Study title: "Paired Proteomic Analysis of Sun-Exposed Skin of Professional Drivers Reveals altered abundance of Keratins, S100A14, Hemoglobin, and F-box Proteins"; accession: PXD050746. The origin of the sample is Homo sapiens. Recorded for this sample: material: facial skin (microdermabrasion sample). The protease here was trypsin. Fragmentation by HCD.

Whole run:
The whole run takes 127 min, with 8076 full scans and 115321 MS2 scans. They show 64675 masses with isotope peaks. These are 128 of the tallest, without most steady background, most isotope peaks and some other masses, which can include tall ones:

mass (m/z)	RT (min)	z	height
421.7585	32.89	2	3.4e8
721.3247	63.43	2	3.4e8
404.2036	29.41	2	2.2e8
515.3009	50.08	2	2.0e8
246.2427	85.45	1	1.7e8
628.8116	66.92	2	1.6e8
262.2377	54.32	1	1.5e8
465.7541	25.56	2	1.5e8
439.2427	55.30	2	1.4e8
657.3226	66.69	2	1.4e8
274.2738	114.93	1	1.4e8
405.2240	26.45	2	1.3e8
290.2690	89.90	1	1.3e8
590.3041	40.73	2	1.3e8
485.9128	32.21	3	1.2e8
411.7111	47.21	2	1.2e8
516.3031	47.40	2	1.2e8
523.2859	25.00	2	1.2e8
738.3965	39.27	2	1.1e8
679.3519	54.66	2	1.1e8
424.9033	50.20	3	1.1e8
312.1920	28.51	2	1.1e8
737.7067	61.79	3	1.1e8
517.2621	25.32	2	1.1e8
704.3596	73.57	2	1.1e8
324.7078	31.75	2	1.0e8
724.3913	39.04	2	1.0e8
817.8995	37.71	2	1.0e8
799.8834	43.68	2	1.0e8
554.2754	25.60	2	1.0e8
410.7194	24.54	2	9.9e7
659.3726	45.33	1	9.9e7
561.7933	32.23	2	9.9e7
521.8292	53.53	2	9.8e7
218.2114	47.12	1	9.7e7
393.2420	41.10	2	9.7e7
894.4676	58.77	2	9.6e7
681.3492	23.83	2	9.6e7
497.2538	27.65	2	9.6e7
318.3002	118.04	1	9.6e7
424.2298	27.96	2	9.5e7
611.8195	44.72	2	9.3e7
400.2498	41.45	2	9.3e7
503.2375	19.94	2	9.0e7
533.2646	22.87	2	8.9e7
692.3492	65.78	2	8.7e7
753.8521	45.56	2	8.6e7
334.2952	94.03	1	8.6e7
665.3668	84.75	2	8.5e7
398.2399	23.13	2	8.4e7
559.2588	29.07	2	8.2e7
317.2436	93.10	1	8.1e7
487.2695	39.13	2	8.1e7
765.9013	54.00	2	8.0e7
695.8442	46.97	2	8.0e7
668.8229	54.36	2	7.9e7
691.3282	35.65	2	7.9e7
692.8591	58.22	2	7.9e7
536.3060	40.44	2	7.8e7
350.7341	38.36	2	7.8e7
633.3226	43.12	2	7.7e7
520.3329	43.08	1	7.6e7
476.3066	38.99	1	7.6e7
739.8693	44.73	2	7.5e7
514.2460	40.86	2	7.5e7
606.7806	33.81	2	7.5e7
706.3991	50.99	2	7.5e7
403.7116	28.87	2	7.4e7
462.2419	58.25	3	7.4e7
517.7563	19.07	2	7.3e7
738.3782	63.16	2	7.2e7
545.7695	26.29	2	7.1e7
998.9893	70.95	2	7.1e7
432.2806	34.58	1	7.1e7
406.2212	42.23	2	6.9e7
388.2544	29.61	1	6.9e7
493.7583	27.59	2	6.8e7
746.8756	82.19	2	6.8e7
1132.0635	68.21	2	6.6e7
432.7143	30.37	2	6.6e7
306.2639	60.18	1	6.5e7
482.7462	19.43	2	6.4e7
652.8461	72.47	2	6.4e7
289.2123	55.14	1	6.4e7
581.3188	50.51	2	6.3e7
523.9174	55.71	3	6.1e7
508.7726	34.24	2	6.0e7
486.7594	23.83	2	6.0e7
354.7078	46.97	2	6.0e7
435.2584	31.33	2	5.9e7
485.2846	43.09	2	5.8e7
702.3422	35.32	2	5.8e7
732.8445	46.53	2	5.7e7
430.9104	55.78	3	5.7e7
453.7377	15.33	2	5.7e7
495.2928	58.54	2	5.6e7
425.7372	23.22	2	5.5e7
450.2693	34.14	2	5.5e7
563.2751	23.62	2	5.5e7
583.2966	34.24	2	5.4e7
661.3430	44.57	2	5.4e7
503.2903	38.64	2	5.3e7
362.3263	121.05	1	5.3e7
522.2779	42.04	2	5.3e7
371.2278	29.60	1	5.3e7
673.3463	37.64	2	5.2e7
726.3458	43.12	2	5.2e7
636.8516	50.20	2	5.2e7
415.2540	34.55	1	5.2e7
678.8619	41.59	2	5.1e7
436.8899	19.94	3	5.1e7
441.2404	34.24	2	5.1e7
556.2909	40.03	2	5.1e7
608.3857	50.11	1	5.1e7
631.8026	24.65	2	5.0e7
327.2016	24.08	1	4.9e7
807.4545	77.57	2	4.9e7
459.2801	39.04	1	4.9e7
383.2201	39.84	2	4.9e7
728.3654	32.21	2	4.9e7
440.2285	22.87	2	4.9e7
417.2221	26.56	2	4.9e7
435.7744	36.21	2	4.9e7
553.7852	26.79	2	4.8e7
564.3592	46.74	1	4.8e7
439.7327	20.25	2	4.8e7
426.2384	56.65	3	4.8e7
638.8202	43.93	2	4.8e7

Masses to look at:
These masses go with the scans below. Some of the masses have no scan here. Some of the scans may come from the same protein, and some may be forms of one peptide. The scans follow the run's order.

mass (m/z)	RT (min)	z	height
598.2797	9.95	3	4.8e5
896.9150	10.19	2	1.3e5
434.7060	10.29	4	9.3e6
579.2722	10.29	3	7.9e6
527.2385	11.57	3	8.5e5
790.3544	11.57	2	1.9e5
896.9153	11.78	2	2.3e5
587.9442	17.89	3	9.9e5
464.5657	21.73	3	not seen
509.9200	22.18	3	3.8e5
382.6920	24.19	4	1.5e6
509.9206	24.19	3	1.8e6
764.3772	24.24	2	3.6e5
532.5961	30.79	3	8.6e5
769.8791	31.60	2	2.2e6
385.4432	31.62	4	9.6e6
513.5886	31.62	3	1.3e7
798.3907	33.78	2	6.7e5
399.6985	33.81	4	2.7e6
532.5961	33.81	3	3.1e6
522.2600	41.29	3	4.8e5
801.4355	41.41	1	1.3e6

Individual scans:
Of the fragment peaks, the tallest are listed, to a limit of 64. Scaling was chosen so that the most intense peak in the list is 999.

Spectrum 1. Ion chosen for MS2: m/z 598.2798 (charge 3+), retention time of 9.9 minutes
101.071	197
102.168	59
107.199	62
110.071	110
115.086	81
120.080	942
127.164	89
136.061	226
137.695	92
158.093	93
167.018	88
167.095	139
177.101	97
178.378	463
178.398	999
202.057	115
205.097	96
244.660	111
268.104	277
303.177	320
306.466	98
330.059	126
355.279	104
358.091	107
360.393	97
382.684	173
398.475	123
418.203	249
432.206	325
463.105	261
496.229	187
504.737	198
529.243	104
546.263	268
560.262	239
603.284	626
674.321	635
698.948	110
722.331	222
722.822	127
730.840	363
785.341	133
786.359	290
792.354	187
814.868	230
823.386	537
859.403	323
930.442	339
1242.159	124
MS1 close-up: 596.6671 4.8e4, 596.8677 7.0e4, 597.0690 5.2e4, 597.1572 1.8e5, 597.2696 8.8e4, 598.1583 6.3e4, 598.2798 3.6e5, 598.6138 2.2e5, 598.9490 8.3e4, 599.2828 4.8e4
Assignment: FGQGAHH[Carbamidomethyl]AAGQAGNEAGR
P(correct): 35%
Alternatives: FGQGAH[Carbamidomethyl]HAAGQAGNEAGR, 35%
Source protein: Suprabasin (SBSN, Q6UWP8), if the peptide is right
Identified fragments, assuming the first:
- 101.071: immonium Q
- 110.071: immonium H
- 120.080: immonium F
- 158.093: y1-NH3+
- 177.101: a2+
- 205.097: b2+
- 303.177: y3+
- 496.229: b10++
- 529.243: y5-NH3+
- 546.263: y5+
- 560.262: b11++
- 603.284: y6+
- 674.321: y7+
- 722.331: y15-NH3++
- 730.840: y15++
- 786.359: y16-NH3++
- 792.354: b7+
- 814.868: y17-NH3++
- 823.386: y17++
- 859.403: y9+
- 930.442: y10+

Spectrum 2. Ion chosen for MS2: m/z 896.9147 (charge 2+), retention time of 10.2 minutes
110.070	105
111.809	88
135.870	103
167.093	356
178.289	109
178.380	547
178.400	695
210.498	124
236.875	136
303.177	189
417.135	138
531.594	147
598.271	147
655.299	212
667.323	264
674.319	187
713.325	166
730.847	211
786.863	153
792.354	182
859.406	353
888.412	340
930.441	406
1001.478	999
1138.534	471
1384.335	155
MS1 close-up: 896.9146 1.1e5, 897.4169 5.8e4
Assignment: FGQGAH[Carbamidomethyl]HAAGQAGNEAGR
P(correct): 30%
Alternatives: [Carbamidomethyl]-FGQGAHHAAGQAGNEAGR, 5%
Source protein: Suprabasin (SBSN, Q6UWP8), if the peptide is right
Identified fragments, assuming the first:
- 110.070: immonium H
- 303.177: y3+
- 655.299: b6+
- 674.319: y7+
- 730.847: y15++
- 792.354: b7+
- 859.406: y9+
- 888.412: parent-NH3++
- 930.441: y10+
- 1001.478: y11+
- 1138.534: y12+

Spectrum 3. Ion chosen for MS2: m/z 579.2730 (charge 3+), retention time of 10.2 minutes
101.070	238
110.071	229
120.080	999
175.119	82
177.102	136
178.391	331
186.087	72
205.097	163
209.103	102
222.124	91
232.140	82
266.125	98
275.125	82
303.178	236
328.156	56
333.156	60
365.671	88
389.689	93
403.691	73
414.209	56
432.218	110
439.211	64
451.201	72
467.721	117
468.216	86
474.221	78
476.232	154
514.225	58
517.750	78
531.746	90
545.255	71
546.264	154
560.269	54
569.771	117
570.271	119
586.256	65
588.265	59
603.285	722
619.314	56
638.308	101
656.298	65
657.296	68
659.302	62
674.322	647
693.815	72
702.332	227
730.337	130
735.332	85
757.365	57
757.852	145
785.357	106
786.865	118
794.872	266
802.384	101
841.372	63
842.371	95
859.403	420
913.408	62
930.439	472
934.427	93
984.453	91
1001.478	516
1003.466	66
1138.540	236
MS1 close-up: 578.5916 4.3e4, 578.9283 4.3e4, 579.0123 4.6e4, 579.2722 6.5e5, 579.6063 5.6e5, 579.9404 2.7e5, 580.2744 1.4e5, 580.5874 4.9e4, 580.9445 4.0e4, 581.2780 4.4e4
Assignment: FGQGAHHAAGQAGNEAGR
P(correct): 99%
Source protein: Suprabasin (SBSN, Q6UWP8)
Identified fragments:
- 101.070: immonium Q
- 110.071: immonium H
- 120.080: immonium F
- 175.119: y1+
- 177.102: a2+
- 186.087: internal-GQ
- 205.097: b2+
- 209.103: internal-AH
- 232.140: y2+
- 266.125: internal-GAH
- 275.125: internal-HH
- 303.178: y3+
- 333.156: b3+
- 403.691: b8++
- 414.209: y4-H2O+
- 432.218: y4+
- 439.211: b9++
- 467.721: b10++
- 531.746: b11++
- 546.264: y5+
- 569.771: y12++
- 570.271: y12++ M+1
- 586.256: y6-NH3+
- 603.285: y6+
- 638.308: y13++
- 657.296: y7-NH3+
- 674.322: y7+
- 693.815: y15-NH3++
- 702.332: y15++
- 735.332: b7+
- 757.365: y16-H2O++
- 757.852: y16-NH3++
- 785.357: y8-NH3+
- 794.872: y17++
- 802.384: y8+
- 842.371: y9-NH3+
- 859.403: y9+
- 913.408: y10-NH3+
- 930.439: y10+
- 934.427: b10+
- 984.453: y11-NH3+
- 1001.478: y11+
- 1138.540: y12+

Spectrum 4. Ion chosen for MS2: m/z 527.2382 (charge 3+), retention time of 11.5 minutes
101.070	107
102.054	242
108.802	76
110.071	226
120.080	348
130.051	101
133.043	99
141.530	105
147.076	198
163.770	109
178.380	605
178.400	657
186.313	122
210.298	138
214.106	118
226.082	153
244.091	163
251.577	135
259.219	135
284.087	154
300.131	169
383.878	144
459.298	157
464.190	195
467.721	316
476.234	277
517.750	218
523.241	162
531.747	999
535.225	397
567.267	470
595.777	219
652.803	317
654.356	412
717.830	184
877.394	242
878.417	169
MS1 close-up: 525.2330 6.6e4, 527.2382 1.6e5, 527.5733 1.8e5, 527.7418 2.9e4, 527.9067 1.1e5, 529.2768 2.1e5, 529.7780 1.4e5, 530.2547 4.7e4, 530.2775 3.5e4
Relative to scan 3, this peptide measures about 156.10 Da lighter. Recurring here: scan 3's b10++ and b11++. Shifted by that mass: that scan's y3+ to 147.076 (y2+ here).
Assignment: FGQGAHHAAGQAGNEAG
P(correct): 90%
Source protein: Suprabasin (SBSN, Q6UWP8)
Identified fragments:
- 101.070: immonium Q
- 102.054: immonium E
- 110.071: immonium H
- 120.080: immonium F
- 147.076: y2+
- 467.721: b10++
- 523.241: b11-NH3++
- 531.747: b11++
- 567.267: b12++
- 595.777: b13++
- 652.803: b14++
- 877.394: b9+

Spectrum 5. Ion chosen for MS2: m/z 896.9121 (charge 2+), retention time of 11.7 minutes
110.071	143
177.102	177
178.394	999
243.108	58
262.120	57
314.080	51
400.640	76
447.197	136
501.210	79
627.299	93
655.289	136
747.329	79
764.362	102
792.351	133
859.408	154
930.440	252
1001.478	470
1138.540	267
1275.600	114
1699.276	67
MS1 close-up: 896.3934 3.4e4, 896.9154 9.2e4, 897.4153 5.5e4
Assignment: [Carbamidomethyl]-FGQGAHHAAGQAGNEAGR
P(correct): 40%
Source protein: Suprabasin (SBSN, Q6UWP8), if the peptide is right
Identified fragments:
- 110.071: immonium H
- 177.102: a1+
- 243.108: internal-GQG
- 262.120: b2+
- 447.197: b4+
- 501.210: b5-NH3+
- 627.299: a6+
- 655.289: b6+
- 764.362: a7+
- 792.351: b7+
- 859.408: y9+
- 930.440: y10+
- 1001.478: y11+
- 1138.540: y12+
- 1275.600: y13+

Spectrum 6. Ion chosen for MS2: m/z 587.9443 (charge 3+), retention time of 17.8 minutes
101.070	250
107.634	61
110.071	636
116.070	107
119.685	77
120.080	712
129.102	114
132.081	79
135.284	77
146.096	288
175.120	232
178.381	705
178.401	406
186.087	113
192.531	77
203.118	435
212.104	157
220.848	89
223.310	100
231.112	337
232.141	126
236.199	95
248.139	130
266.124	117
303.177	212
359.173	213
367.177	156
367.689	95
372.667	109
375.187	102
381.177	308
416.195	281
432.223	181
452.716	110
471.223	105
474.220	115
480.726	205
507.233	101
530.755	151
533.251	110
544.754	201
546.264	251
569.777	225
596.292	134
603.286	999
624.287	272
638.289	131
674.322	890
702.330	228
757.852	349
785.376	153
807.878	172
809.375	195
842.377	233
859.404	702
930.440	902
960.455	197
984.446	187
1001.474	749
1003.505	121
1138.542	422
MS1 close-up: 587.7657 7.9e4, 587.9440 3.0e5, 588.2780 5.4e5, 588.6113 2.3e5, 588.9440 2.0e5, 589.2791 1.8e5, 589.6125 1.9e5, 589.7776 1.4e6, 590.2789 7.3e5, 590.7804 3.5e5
Compared with scan 3, the neutral mass is about 26.01 Da heavier. Shared peaks include that scan's y6+, y7+, y9+, y10+, y11+, y12+, y12++ and y15++. Moved by the same mass, divided by the ion's charge: that scan's b2+ to 231.112, b3+ to 359.173, b10+ to 960.455, b10++ to 480.726, b11++ to 544.754.
Assignment: [Delta:H(2)C(2)]-FGQGAHHAAGQAGNEAGR
P(correct): 85%
Source protein: Suprabasin (SBSN, Q6UWP8)
Identified fragments:
- 101.070: immonium Q
- 110.071: immonium H
- 120.080: immonium F
- 146.096: a1+
- 175.120: y1+
- 186.087: internal-GQ
- 203.118: a2+
- 231.112: b2+
- 232.141: y2+
- 266.124: internal-GAH
- 303.177: y3+
- 359.173: b3+
- 372.667: b7-NH3++
- 381.177: b7++
- 416.195: b4+
- 432.223: y4+
- 480.726: b10++
- 544.754: b11++
- 546.264: y5+
- 569.777: y12++
- 596.292: a6+
- 603.286: y6+
- 624.287: b6+
- 674.322: y7+
- 702.330: y15++
- 757.852: y16-NH3++
- 842.377: y9-NH3+
- 859.404: y9+
- 930.440: y10+
- 960.455: b10+
- 984.446: y11-NH3+
- 1001.474: y11+
- 1138.542: y12+

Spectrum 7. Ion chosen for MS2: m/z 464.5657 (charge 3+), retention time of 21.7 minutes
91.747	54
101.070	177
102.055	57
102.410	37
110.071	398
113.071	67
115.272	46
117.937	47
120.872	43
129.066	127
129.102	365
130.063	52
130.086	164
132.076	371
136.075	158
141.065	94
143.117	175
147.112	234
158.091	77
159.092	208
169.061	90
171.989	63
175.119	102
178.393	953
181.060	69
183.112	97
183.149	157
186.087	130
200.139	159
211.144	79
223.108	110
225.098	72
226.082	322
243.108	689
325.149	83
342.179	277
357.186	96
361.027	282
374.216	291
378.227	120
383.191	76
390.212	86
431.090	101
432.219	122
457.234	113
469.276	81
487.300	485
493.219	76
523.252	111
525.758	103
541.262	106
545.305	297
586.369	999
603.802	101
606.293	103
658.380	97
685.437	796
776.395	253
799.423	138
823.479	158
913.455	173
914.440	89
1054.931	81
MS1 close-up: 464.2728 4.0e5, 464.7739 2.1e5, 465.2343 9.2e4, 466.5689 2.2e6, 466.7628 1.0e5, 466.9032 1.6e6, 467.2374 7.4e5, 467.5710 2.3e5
Assignment: GQGVHHGLSEGWK
P(correct): 99%
Source protein: Suprabasin (SBSN, Q6UWP8)
Identified fragments:
- 101.070: immonium Q
- 102.055: immonium E
- 110.071: immonium H
- 129.102: y1-H2O+
- 130.086: y1-NH3+
- 147.112: y1+
- 158.091: a2+
- 159.092: immonium W
- 169.061: b2-NH3+
- 186.087: b2+
- 225.098: b3-H2O+
- 226.082: b3-NH3+
- 243.108: b3+
- 325.149: b4-NH3+
- 342.179: b4+
- 390.212: y3+
- 457.234: y8++
- 493.219: b10-NH3++
- 525.758: y9++
- 603.802: y11++
- 606.293: y5+
- 776.395: y7+
- 913.455: y8+

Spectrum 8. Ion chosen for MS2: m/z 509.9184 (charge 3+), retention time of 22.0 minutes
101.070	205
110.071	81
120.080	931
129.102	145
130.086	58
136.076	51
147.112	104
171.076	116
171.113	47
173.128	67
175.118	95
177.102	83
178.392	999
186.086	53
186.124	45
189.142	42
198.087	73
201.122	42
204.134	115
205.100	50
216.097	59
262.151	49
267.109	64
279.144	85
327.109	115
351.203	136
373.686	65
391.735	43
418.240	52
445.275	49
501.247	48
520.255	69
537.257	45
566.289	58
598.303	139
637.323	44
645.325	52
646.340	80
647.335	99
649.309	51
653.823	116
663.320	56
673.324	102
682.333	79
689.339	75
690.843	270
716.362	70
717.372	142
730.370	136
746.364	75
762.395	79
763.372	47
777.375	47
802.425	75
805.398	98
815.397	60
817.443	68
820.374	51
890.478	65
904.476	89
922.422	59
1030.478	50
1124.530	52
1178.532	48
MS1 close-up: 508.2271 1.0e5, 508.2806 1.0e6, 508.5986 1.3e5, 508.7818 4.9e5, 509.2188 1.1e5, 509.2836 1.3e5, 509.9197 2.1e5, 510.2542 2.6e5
Assignment: FGQGVH[Carbamidomethyl]HAASQFGK
P(correct): 35%
Alternatives: FGQGVHH[Carbamidomethyl]AASQFGK, 35%
Source protein: Suprabasin (SBSN, Q6UWP8), if the peptide is right
Identified fragments, assuming the first:
- 101.070: immonium Q
- 110.071: immonium H
- 120.080: immonium F
- 129.102: y1-H2O+
- 130.086: y1-NH3+
- 147.112: y1+
- 177.102: a2+
- 186.124: y2-H2O+
- 204.134: y2+
- 205.100: b2+
- 351.203: y3+
- 520.255: y9++
- 566.289: y5+
- 598.303: y11++
- 637.323: y6+
- 653.823: y12-NH3++
- 682.333: y13-NH3++
- 690.843: y13++
- 820.374: b7+

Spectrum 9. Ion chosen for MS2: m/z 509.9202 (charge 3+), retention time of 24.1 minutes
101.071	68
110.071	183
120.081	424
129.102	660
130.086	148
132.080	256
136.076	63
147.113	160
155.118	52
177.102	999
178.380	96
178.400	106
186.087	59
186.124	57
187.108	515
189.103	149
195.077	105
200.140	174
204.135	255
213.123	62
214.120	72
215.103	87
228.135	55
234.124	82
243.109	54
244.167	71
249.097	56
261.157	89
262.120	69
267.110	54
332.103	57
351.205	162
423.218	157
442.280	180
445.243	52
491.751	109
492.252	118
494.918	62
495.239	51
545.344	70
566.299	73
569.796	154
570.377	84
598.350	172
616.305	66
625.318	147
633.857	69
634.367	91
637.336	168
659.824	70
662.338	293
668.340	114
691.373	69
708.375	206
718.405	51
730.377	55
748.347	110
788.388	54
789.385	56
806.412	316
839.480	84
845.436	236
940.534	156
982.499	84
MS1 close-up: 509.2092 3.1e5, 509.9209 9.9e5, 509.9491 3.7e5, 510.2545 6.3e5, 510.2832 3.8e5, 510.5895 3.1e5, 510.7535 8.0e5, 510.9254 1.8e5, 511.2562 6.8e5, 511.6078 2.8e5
Assignment: [Carbamidomethyl]-FGQGVHHAASQFGK
P(correct): 85%
Source protein: Suprabasin (SBSN, Q6UWP8)
Identified fragments:
- 101.071: immonium Q
- 110.071: immonium H
- 120.081: immonium F
- 129.102: y1-H2O+
- 130.086: y1-NH3+
- 147.113: y1+
- 177.102: a1+
- 186.087: internal-GQ
- 186.124: y2-H2O+
- 187.108: y2-NH3+
- 204.135: y2+
- 234.124: a2+
- 243.109: internal-GQG
- 262.120: b2+
- 351.205: y3+
- 423.218: y8++
- 491.751: y9++
- 492.252: y9++ M+1
- 566.299: y5+
- 569.796: y11++
- 625.318: y12-NH3++
- 637.336: y6+
- 662.338: y13++
- 708.375: y7+
- 845.436: y8+
- 982.499: y9+

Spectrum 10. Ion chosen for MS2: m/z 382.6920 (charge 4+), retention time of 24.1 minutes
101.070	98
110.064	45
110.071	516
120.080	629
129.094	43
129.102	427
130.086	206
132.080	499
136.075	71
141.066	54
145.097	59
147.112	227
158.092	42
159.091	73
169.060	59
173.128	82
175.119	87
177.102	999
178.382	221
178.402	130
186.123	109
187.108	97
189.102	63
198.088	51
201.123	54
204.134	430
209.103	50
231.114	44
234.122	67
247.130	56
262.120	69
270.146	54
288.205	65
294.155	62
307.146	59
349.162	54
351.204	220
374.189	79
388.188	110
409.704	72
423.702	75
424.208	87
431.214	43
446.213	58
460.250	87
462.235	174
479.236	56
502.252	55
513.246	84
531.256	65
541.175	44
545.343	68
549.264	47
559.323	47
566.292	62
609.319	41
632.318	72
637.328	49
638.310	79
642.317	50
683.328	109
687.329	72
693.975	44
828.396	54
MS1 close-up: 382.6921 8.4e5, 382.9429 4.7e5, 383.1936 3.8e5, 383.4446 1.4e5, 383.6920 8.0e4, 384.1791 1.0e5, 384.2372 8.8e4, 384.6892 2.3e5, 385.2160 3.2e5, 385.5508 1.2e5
The same neutral mass as scan 9, at another charge and at about the same time. The peaks in common include that scan's b2+, y1+, y2+, y3+, y5+ and y6+.
Assignment: [Carbamidomethyl]-FGQGVHHAASQFGK
P(correct): 65%
Alternatives: FGQGVH[Carbamidomethyl]HAASQFGK, 5%
Source protein: Suprabasin (SBSN, Q6UWP8), if the peptide is right
Identified fragments, assuming the first:
- 101.070: immonium Q
- 110.071: immonium H
- 120.080: immonium F
- 129.102: y1-H2O+
- 130.086: y1-NH3+
- 147.112: y1+
- 177.102: a1+
- 186.123: y2-H2O+
- 187.108: y2-NH3+
- 204.134: y2+
- 209.103: internal-HA
- 234.122: a2+
- 262.120: b2+
- 294.155: internal-GVH
- 351.204: y3+
- 431.214: internal-GVHH
- 446.213: b8++
- 462.235: y4-NH3+
- 549.264: y5-NH3+
- 566.292: y5+
- 637.328: y6+
- 683.328: b6+
- 828.396: y8-NH3+

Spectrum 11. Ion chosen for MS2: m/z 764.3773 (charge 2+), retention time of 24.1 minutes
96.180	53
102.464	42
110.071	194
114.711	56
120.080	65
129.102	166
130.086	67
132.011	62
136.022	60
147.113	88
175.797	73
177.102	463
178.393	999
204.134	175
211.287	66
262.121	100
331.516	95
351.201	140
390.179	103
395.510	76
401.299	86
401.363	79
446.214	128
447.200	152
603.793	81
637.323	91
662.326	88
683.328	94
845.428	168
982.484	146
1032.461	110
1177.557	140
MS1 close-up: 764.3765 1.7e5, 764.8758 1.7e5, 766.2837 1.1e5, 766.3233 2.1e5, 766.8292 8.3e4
Same neutral mass as scan 9, in a different charge state and at about the same time. The peaks in common include that scan's b2+, y1+, y2+, y3+, y6+, y8+, y9+ and y13++.
Assignment: [Carbamidomethyl]-FGQGVHHAASQFGK
P(correct): 90%
Source protein: Suprabasin (SBSN, Q6UWP8)
Identified fragments:
- 110.071: immonium H
- 120.080: immonium F
- 129.102: y1-H2O+
- 130.086: y1-NH3+
- 147.113: y1+
- 177.102: a1+
- 204.134: y2+
- 262.121: b2+
- 351.201: y3+
- 390.179: b3+
- 446.214: b8++
- 447.200: b4+
- 637.323: y6+
- 662.326: y13++
- 683.328: b6+
- 845.428: y8+
- 982.484: y9+
- 1032.461: b10-NH3+
- 1177.557: b11+

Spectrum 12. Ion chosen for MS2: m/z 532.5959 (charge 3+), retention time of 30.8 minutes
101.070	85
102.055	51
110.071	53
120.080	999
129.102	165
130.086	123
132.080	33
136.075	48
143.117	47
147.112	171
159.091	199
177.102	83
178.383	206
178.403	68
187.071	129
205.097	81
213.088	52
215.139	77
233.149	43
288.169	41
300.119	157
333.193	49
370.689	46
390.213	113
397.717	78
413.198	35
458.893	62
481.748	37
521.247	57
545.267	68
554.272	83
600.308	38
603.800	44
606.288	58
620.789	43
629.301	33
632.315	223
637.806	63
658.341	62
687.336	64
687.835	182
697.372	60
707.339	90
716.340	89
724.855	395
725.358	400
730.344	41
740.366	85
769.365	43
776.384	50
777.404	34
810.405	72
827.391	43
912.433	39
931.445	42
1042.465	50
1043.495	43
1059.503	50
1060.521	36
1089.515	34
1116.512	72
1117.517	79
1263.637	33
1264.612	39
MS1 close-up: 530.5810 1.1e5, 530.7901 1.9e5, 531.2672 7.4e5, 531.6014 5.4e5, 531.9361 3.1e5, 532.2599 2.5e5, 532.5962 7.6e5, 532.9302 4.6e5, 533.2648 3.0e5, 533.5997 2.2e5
Assignment: FGQGVHH[Carbamidomethyl]GLSEGWK
P(correct): 40%
Alternatives: FGQGVH[Carbamidomethyl]HGLSEGWK, 35%
Source protein: Suprabasin (SBSN, Q6UWP8), if the peptide is right
Identified fragments, assuming the first:
- 101.070: immonium Q
- 102.055: immonium E
- 110.071: immonium H
- 120.080: immonium F
- 129.102: y1-H2O+
- 130.086: y1-NH3+
- 147.112: y1+
- 159.091: immonium W
- 177.102: a2+
- 187.071: internal-EG
- 205.097: b2+
- 333.193: y2+
- 390.213: y3+
- 545.267: y9-H2O++
- 554.272: y9++
- 603.800: y10++
- 606.288: y5+
- 632.315: y11++
- 687.336: y12-H2O++
- 687.835: y12-NH3++
- 716.340: b13-H2O++
- 724.855: y13++
- 725.358: y13++ M+1
- 776.384: y7+
- 1059.503: b10-H2O+
- 1089.515: y9-H2O+
- 1263.637: y11+

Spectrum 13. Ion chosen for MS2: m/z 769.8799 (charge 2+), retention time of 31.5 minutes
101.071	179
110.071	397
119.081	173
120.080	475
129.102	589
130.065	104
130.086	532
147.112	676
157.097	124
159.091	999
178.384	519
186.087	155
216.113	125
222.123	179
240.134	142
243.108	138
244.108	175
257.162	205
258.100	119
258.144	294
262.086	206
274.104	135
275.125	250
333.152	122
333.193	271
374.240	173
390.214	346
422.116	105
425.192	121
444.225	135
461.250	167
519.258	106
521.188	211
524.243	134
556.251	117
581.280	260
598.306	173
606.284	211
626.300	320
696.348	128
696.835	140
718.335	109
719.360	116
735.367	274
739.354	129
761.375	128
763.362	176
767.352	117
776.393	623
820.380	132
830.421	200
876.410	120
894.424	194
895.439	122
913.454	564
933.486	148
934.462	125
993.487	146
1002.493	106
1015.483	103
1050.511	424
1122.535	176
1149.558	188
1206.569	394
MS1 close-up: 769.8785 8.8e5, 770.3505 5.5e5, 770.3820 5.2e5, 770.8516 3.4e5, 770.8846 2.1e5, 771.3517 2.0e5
Compared with scan 7, this peptide measures about 147.07 Da heavier. The peaks in common include that scan's y1+, y3+, y5+, y7+ and y8+. Moved by the same mass: that scan's b2+ to 333.152 (b3+ here).
Assignment: FGQGVHHGLSEGWK
P(correct): 99%
Source protein: Suprabasin (SBSN, Q6UWP8)
Identified fragments:
- 101.071: immonium Q
- 110.071: immonium H
- 120.080: immonium F
- 129.102: y1-H2O+
- 130.086: y1-NH3+
- 147.112: y1+
- 157.097: internal-GV
- 159.091: immonium W
- 186.087: internal-GQ
- 216.113: internal-GW-CO
- 240.134: internal-GLS-H2O
- 243.108: internal-GQG
- 244.108: internal-GW
- 258.144: internal-GLS
- 274.104: internal-SEG
- 275.125: internal-HH
- 333.152: b3+
- 333.193: y2+
- 390.214: y3+
- 519.258: y4+
- 598.306: a6+
- 606.284: y5+
- 626.300: b6+
- 696.348: y13++
- 696.835: b13++
- 719.360: y6+
- 735.367: a7+
- 761.375: parent-NH3++
- 763.362: b7+
- 776.393: y7+
- 820.380: b8+
- 895.439: y8-H2O+
- 913.454: y8+
- 933.486: b9+
- 1002.493: b10-H2O+
- 1050.511: y9+
- 1149.558: b11+
- 1206.569: b12+

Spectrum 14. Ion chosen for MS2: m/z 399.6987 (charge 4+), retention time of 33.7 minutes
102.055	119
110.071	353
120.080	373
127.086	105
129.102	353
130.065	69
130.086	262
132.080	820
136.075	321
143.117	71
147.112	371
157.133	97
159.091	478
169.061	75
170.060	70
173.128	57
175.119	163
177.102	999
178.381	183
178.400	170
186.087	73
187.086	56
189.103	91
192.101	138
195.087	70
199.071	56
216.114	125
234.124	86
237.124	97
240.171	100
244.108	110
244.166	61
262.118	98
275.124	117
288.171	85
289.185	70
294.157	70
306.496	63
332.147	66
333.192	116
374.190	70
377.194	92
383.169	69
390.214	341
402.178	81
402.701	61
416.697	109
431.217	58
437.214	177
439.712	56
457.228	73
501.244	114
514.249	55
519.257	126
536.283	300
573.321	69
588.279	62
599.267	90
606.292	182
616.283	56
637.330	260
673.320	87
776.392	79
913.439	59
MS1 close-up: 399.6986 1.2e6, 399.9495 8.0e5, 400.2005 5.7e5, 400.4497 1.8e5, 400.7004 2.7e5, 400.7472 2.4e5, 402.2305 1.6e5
Compared with scan 13, this peptide measures about 57.02 Da heavier. Shared peaks include scan 13's y1+, y2+, y3+, y4+, y5+, y7+ and y8+.
Assignment: [Carbamidomethyl]-FGQGVHHGLSEGWK
P(correct): 65%
Source protein: Suprabasin (SBSN, Q6UWP8), if the peptide is right
Identified fragments:
- 102.055: immonium E
- 110.071: immonium H
- 120.080: immonium F
- 129.102: y1-H2O+
- 130.086: y1-NH3+
- 147.112: y1+
- 159.091: immonium W
- 177.102: a1+
- 186.087: internal-GQ
- 195.087: internal-HG
- 234.124: a2+
- 244.108: b2-H2O+
- 262.118: b2+
- 275.124: internal-HH
- 294.157: internal-GVH
- 332.147: internal-HHG
- 333.192: y2+
- 374.190: internal-VHH
- 390.214: y3+
- 402.178: b7-NH3++
- 431.217: internal-GVHH
- 457.228: y8++
- 501.244: y4-H2O+
- 519.257: y4+
- 588.279: y5-H2O+
- 606.292: y5+
- 776.392: y7+
- 913.439: y8+

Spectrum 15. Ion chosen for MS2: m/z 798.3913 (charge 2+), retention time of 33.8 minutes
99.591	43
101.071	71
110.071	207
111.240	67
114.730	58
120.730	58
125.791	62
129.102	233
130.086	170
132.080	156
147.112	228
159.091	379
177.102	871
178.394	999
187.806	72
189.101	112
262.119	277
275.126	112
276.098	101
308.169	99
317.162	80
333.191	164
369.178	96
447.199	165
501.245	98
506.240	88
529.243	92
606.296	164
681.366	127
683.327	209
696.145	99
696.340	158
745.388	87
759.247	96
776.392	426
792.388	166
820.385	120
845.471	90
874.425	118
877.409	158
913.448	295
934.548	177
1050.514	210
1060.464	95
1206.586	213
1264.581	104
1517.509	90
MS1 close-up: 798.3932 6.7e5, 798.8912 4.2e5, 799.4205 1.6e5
Against scan 13, this peptide measures about 57.02 Da heavier. The peaks in common include scan 13's y1+, y2+, y5+, y7+, y8+, y9+ and y13++. Shifted by that mass: that scan's b6+ to 683.327, b7+ to 820.385, b8+ to 877.409, b11+ to 1206.586.
Assignment: [Carbamidomethyl]-FGQGVHHGLSEGWK
P(correct): 90%
Source protein: Suprabasin (SBSN, Q6UWP8)
Identified fragments:
- 101.071: immonium Q
- 110.071: immonium H
- 129.102: y1-H2O+
- 130.086: y1-NH3+
- 147.112: y1+
- 159.091: immonium W
- 177.102: a1+
- 262.119: b2+
- 275.126: internal-HH
- 308.169: internal-HGL
- 333.191: y2+
- 447.199: b4+
- 501.245: y4-H2O+
- 529.243: b5-NH3+
- 606.296: y5+
- 683.327: b6+
- 696.340: y13++
- 776.392: y7+
- 792.388: a7+
- 820.385: b7+
- 877.409: b8+
- 913.448: y8+
- 1050.514: y9+
- 1206.586: b11+

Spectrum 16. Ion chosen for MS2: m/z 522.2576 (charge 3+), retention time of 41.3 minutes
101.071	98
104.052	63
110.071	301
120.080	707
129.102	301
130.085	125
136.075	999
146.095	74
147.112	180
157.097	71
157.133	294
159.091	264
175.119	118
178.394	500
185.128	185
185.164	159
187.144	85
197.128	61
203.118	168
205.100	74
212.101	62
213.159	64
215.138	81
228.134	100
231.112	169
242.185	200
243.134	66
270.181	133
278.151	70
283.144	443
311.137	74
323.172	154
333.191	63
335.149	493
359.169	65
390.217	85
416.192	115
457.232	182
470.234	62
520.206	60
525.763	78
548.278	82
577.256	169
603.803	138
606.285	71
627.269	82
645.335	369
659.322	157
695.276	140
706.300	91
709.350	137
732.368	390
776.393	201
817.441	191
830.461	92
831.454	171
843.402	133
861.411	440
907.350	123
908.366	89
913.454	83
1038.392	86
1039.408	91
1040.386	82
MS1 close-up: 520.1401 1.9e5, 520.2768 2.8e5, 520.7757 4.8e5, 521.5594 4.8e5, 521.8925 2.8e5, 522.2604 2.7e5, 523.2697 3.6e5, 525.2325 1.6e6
Assignment: [Delta:H(2)C(2)]-FGQGVHHGLSEGWK
P(correct): 50%
Source protein: Suprabasin (SBSN, Q6UWP8), if the peptide is right
Identified fragments:
- 101.071: immonium Q
- 110.071: immonium H
- 120.080: immonium F
- 129.102: y1-H2O+
- 130.085: y1-NH3+
- 146.095: a1+
- 147.112: y1+
- 159.091: immonium W
- 203.118: a2+
- 231.112: b2+
- 333.191: y2+
- 359.169: b3+
- 390.217: y3+
- 416.192: b4+
- 457.232: y8++
- 525.763: y9++
- 603.803: y11++
- 606.285: y5+
- 659.322: y12-NH3++
- 776.393: y7+
- 913.454: y8+

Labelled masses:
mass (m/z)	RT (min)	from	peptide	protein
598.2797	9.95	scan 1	FGQGAHH[Carbamidomethyl]AAGQAGNEAGR (only a guess)	SBSN, if the peptide is right
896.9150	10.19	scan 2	FGQGAH[Carbamidomethyl]HAAGQAGNEAGR (only a guess)	SBSN, if the peptide is right
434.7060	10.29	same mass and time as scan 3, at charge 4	FGQGAHHAAGQAGNEAGR	SBSN
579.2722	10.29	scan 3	FGQGAHHAAGQAGNEAGR	SBSN
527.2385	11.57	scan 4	FGQGAHHAAGQAGNEAG	SBSN
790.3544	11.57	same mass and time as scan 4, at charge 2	FGQGAHHAAGQAGNEAG	SBSN
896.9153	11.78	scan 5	[Carbamidomethyl]-FGQGAHHAAGQAGNEAGR (only a guess)	SBSN, if the peptide is right
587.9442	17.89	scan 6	[Delta:H(2)C(2)]-FGQGAHHAAGQAGNEAGR	SBSN
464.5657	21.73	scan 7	GQGVHHGLSEGWK	SBSN
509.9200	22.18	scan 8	FGQGVH[Carbamidomethyl]HAASQFGK (only a guess)	SBSN, if the peptide is right
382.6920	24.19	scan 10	[Carbamidomethyl]-FGQGVHHAASQFGK (uncertain)	SBSN, if the peptide is right
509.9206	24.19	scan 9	[Carbamidomethyl]-FGQGVHHAASQFGK	SBSN
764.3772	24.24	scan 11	[Carbamidomethyl]-FGQGVHHAASQFGK	SBSN
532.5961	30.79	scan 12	FGQGVHH[Carbamidomethyl]GLSEGWK (only a guess)	SBSN, if the peptide is right
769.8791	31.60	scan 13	FGQGVHHGLSEGWK	SBSN
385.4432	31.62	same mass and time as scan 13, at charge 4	FGQGVHHGLSEGWK	SBSN
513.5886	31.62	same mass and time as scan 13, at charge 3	FGQGVHHGLSEGWK	SBSN
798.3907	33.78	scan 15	[Carbamidomethyl]-FGQGVHHGLSEGWK	SBSN
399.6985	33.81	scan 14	[Carbamidomethyl]-FGQGVHHGLSEGWK (uncertain)	SBSN, if the peptide is right
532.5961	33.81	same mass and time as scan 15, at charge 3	[Carbamidomethyl]-FGQGVHHGLSEGWK	SBSN
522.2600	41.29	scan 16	[Delta:H(2)C(2)]-FGQGVHHGLSEGWK (only a guess)	SBSN, if the peptide is right
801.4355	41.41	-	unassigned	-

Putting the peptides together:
- Scans 3, 4, 6, 7, 9, 11, 13 and 15: 5 peptides of Suprabasin (SBSN, Q6UWP8). These scans cover residues 242-273 and 350-363 of its 590 residues. Scans 1, 2, 5, 8, 10, 12, 14 and 16 may belong here too.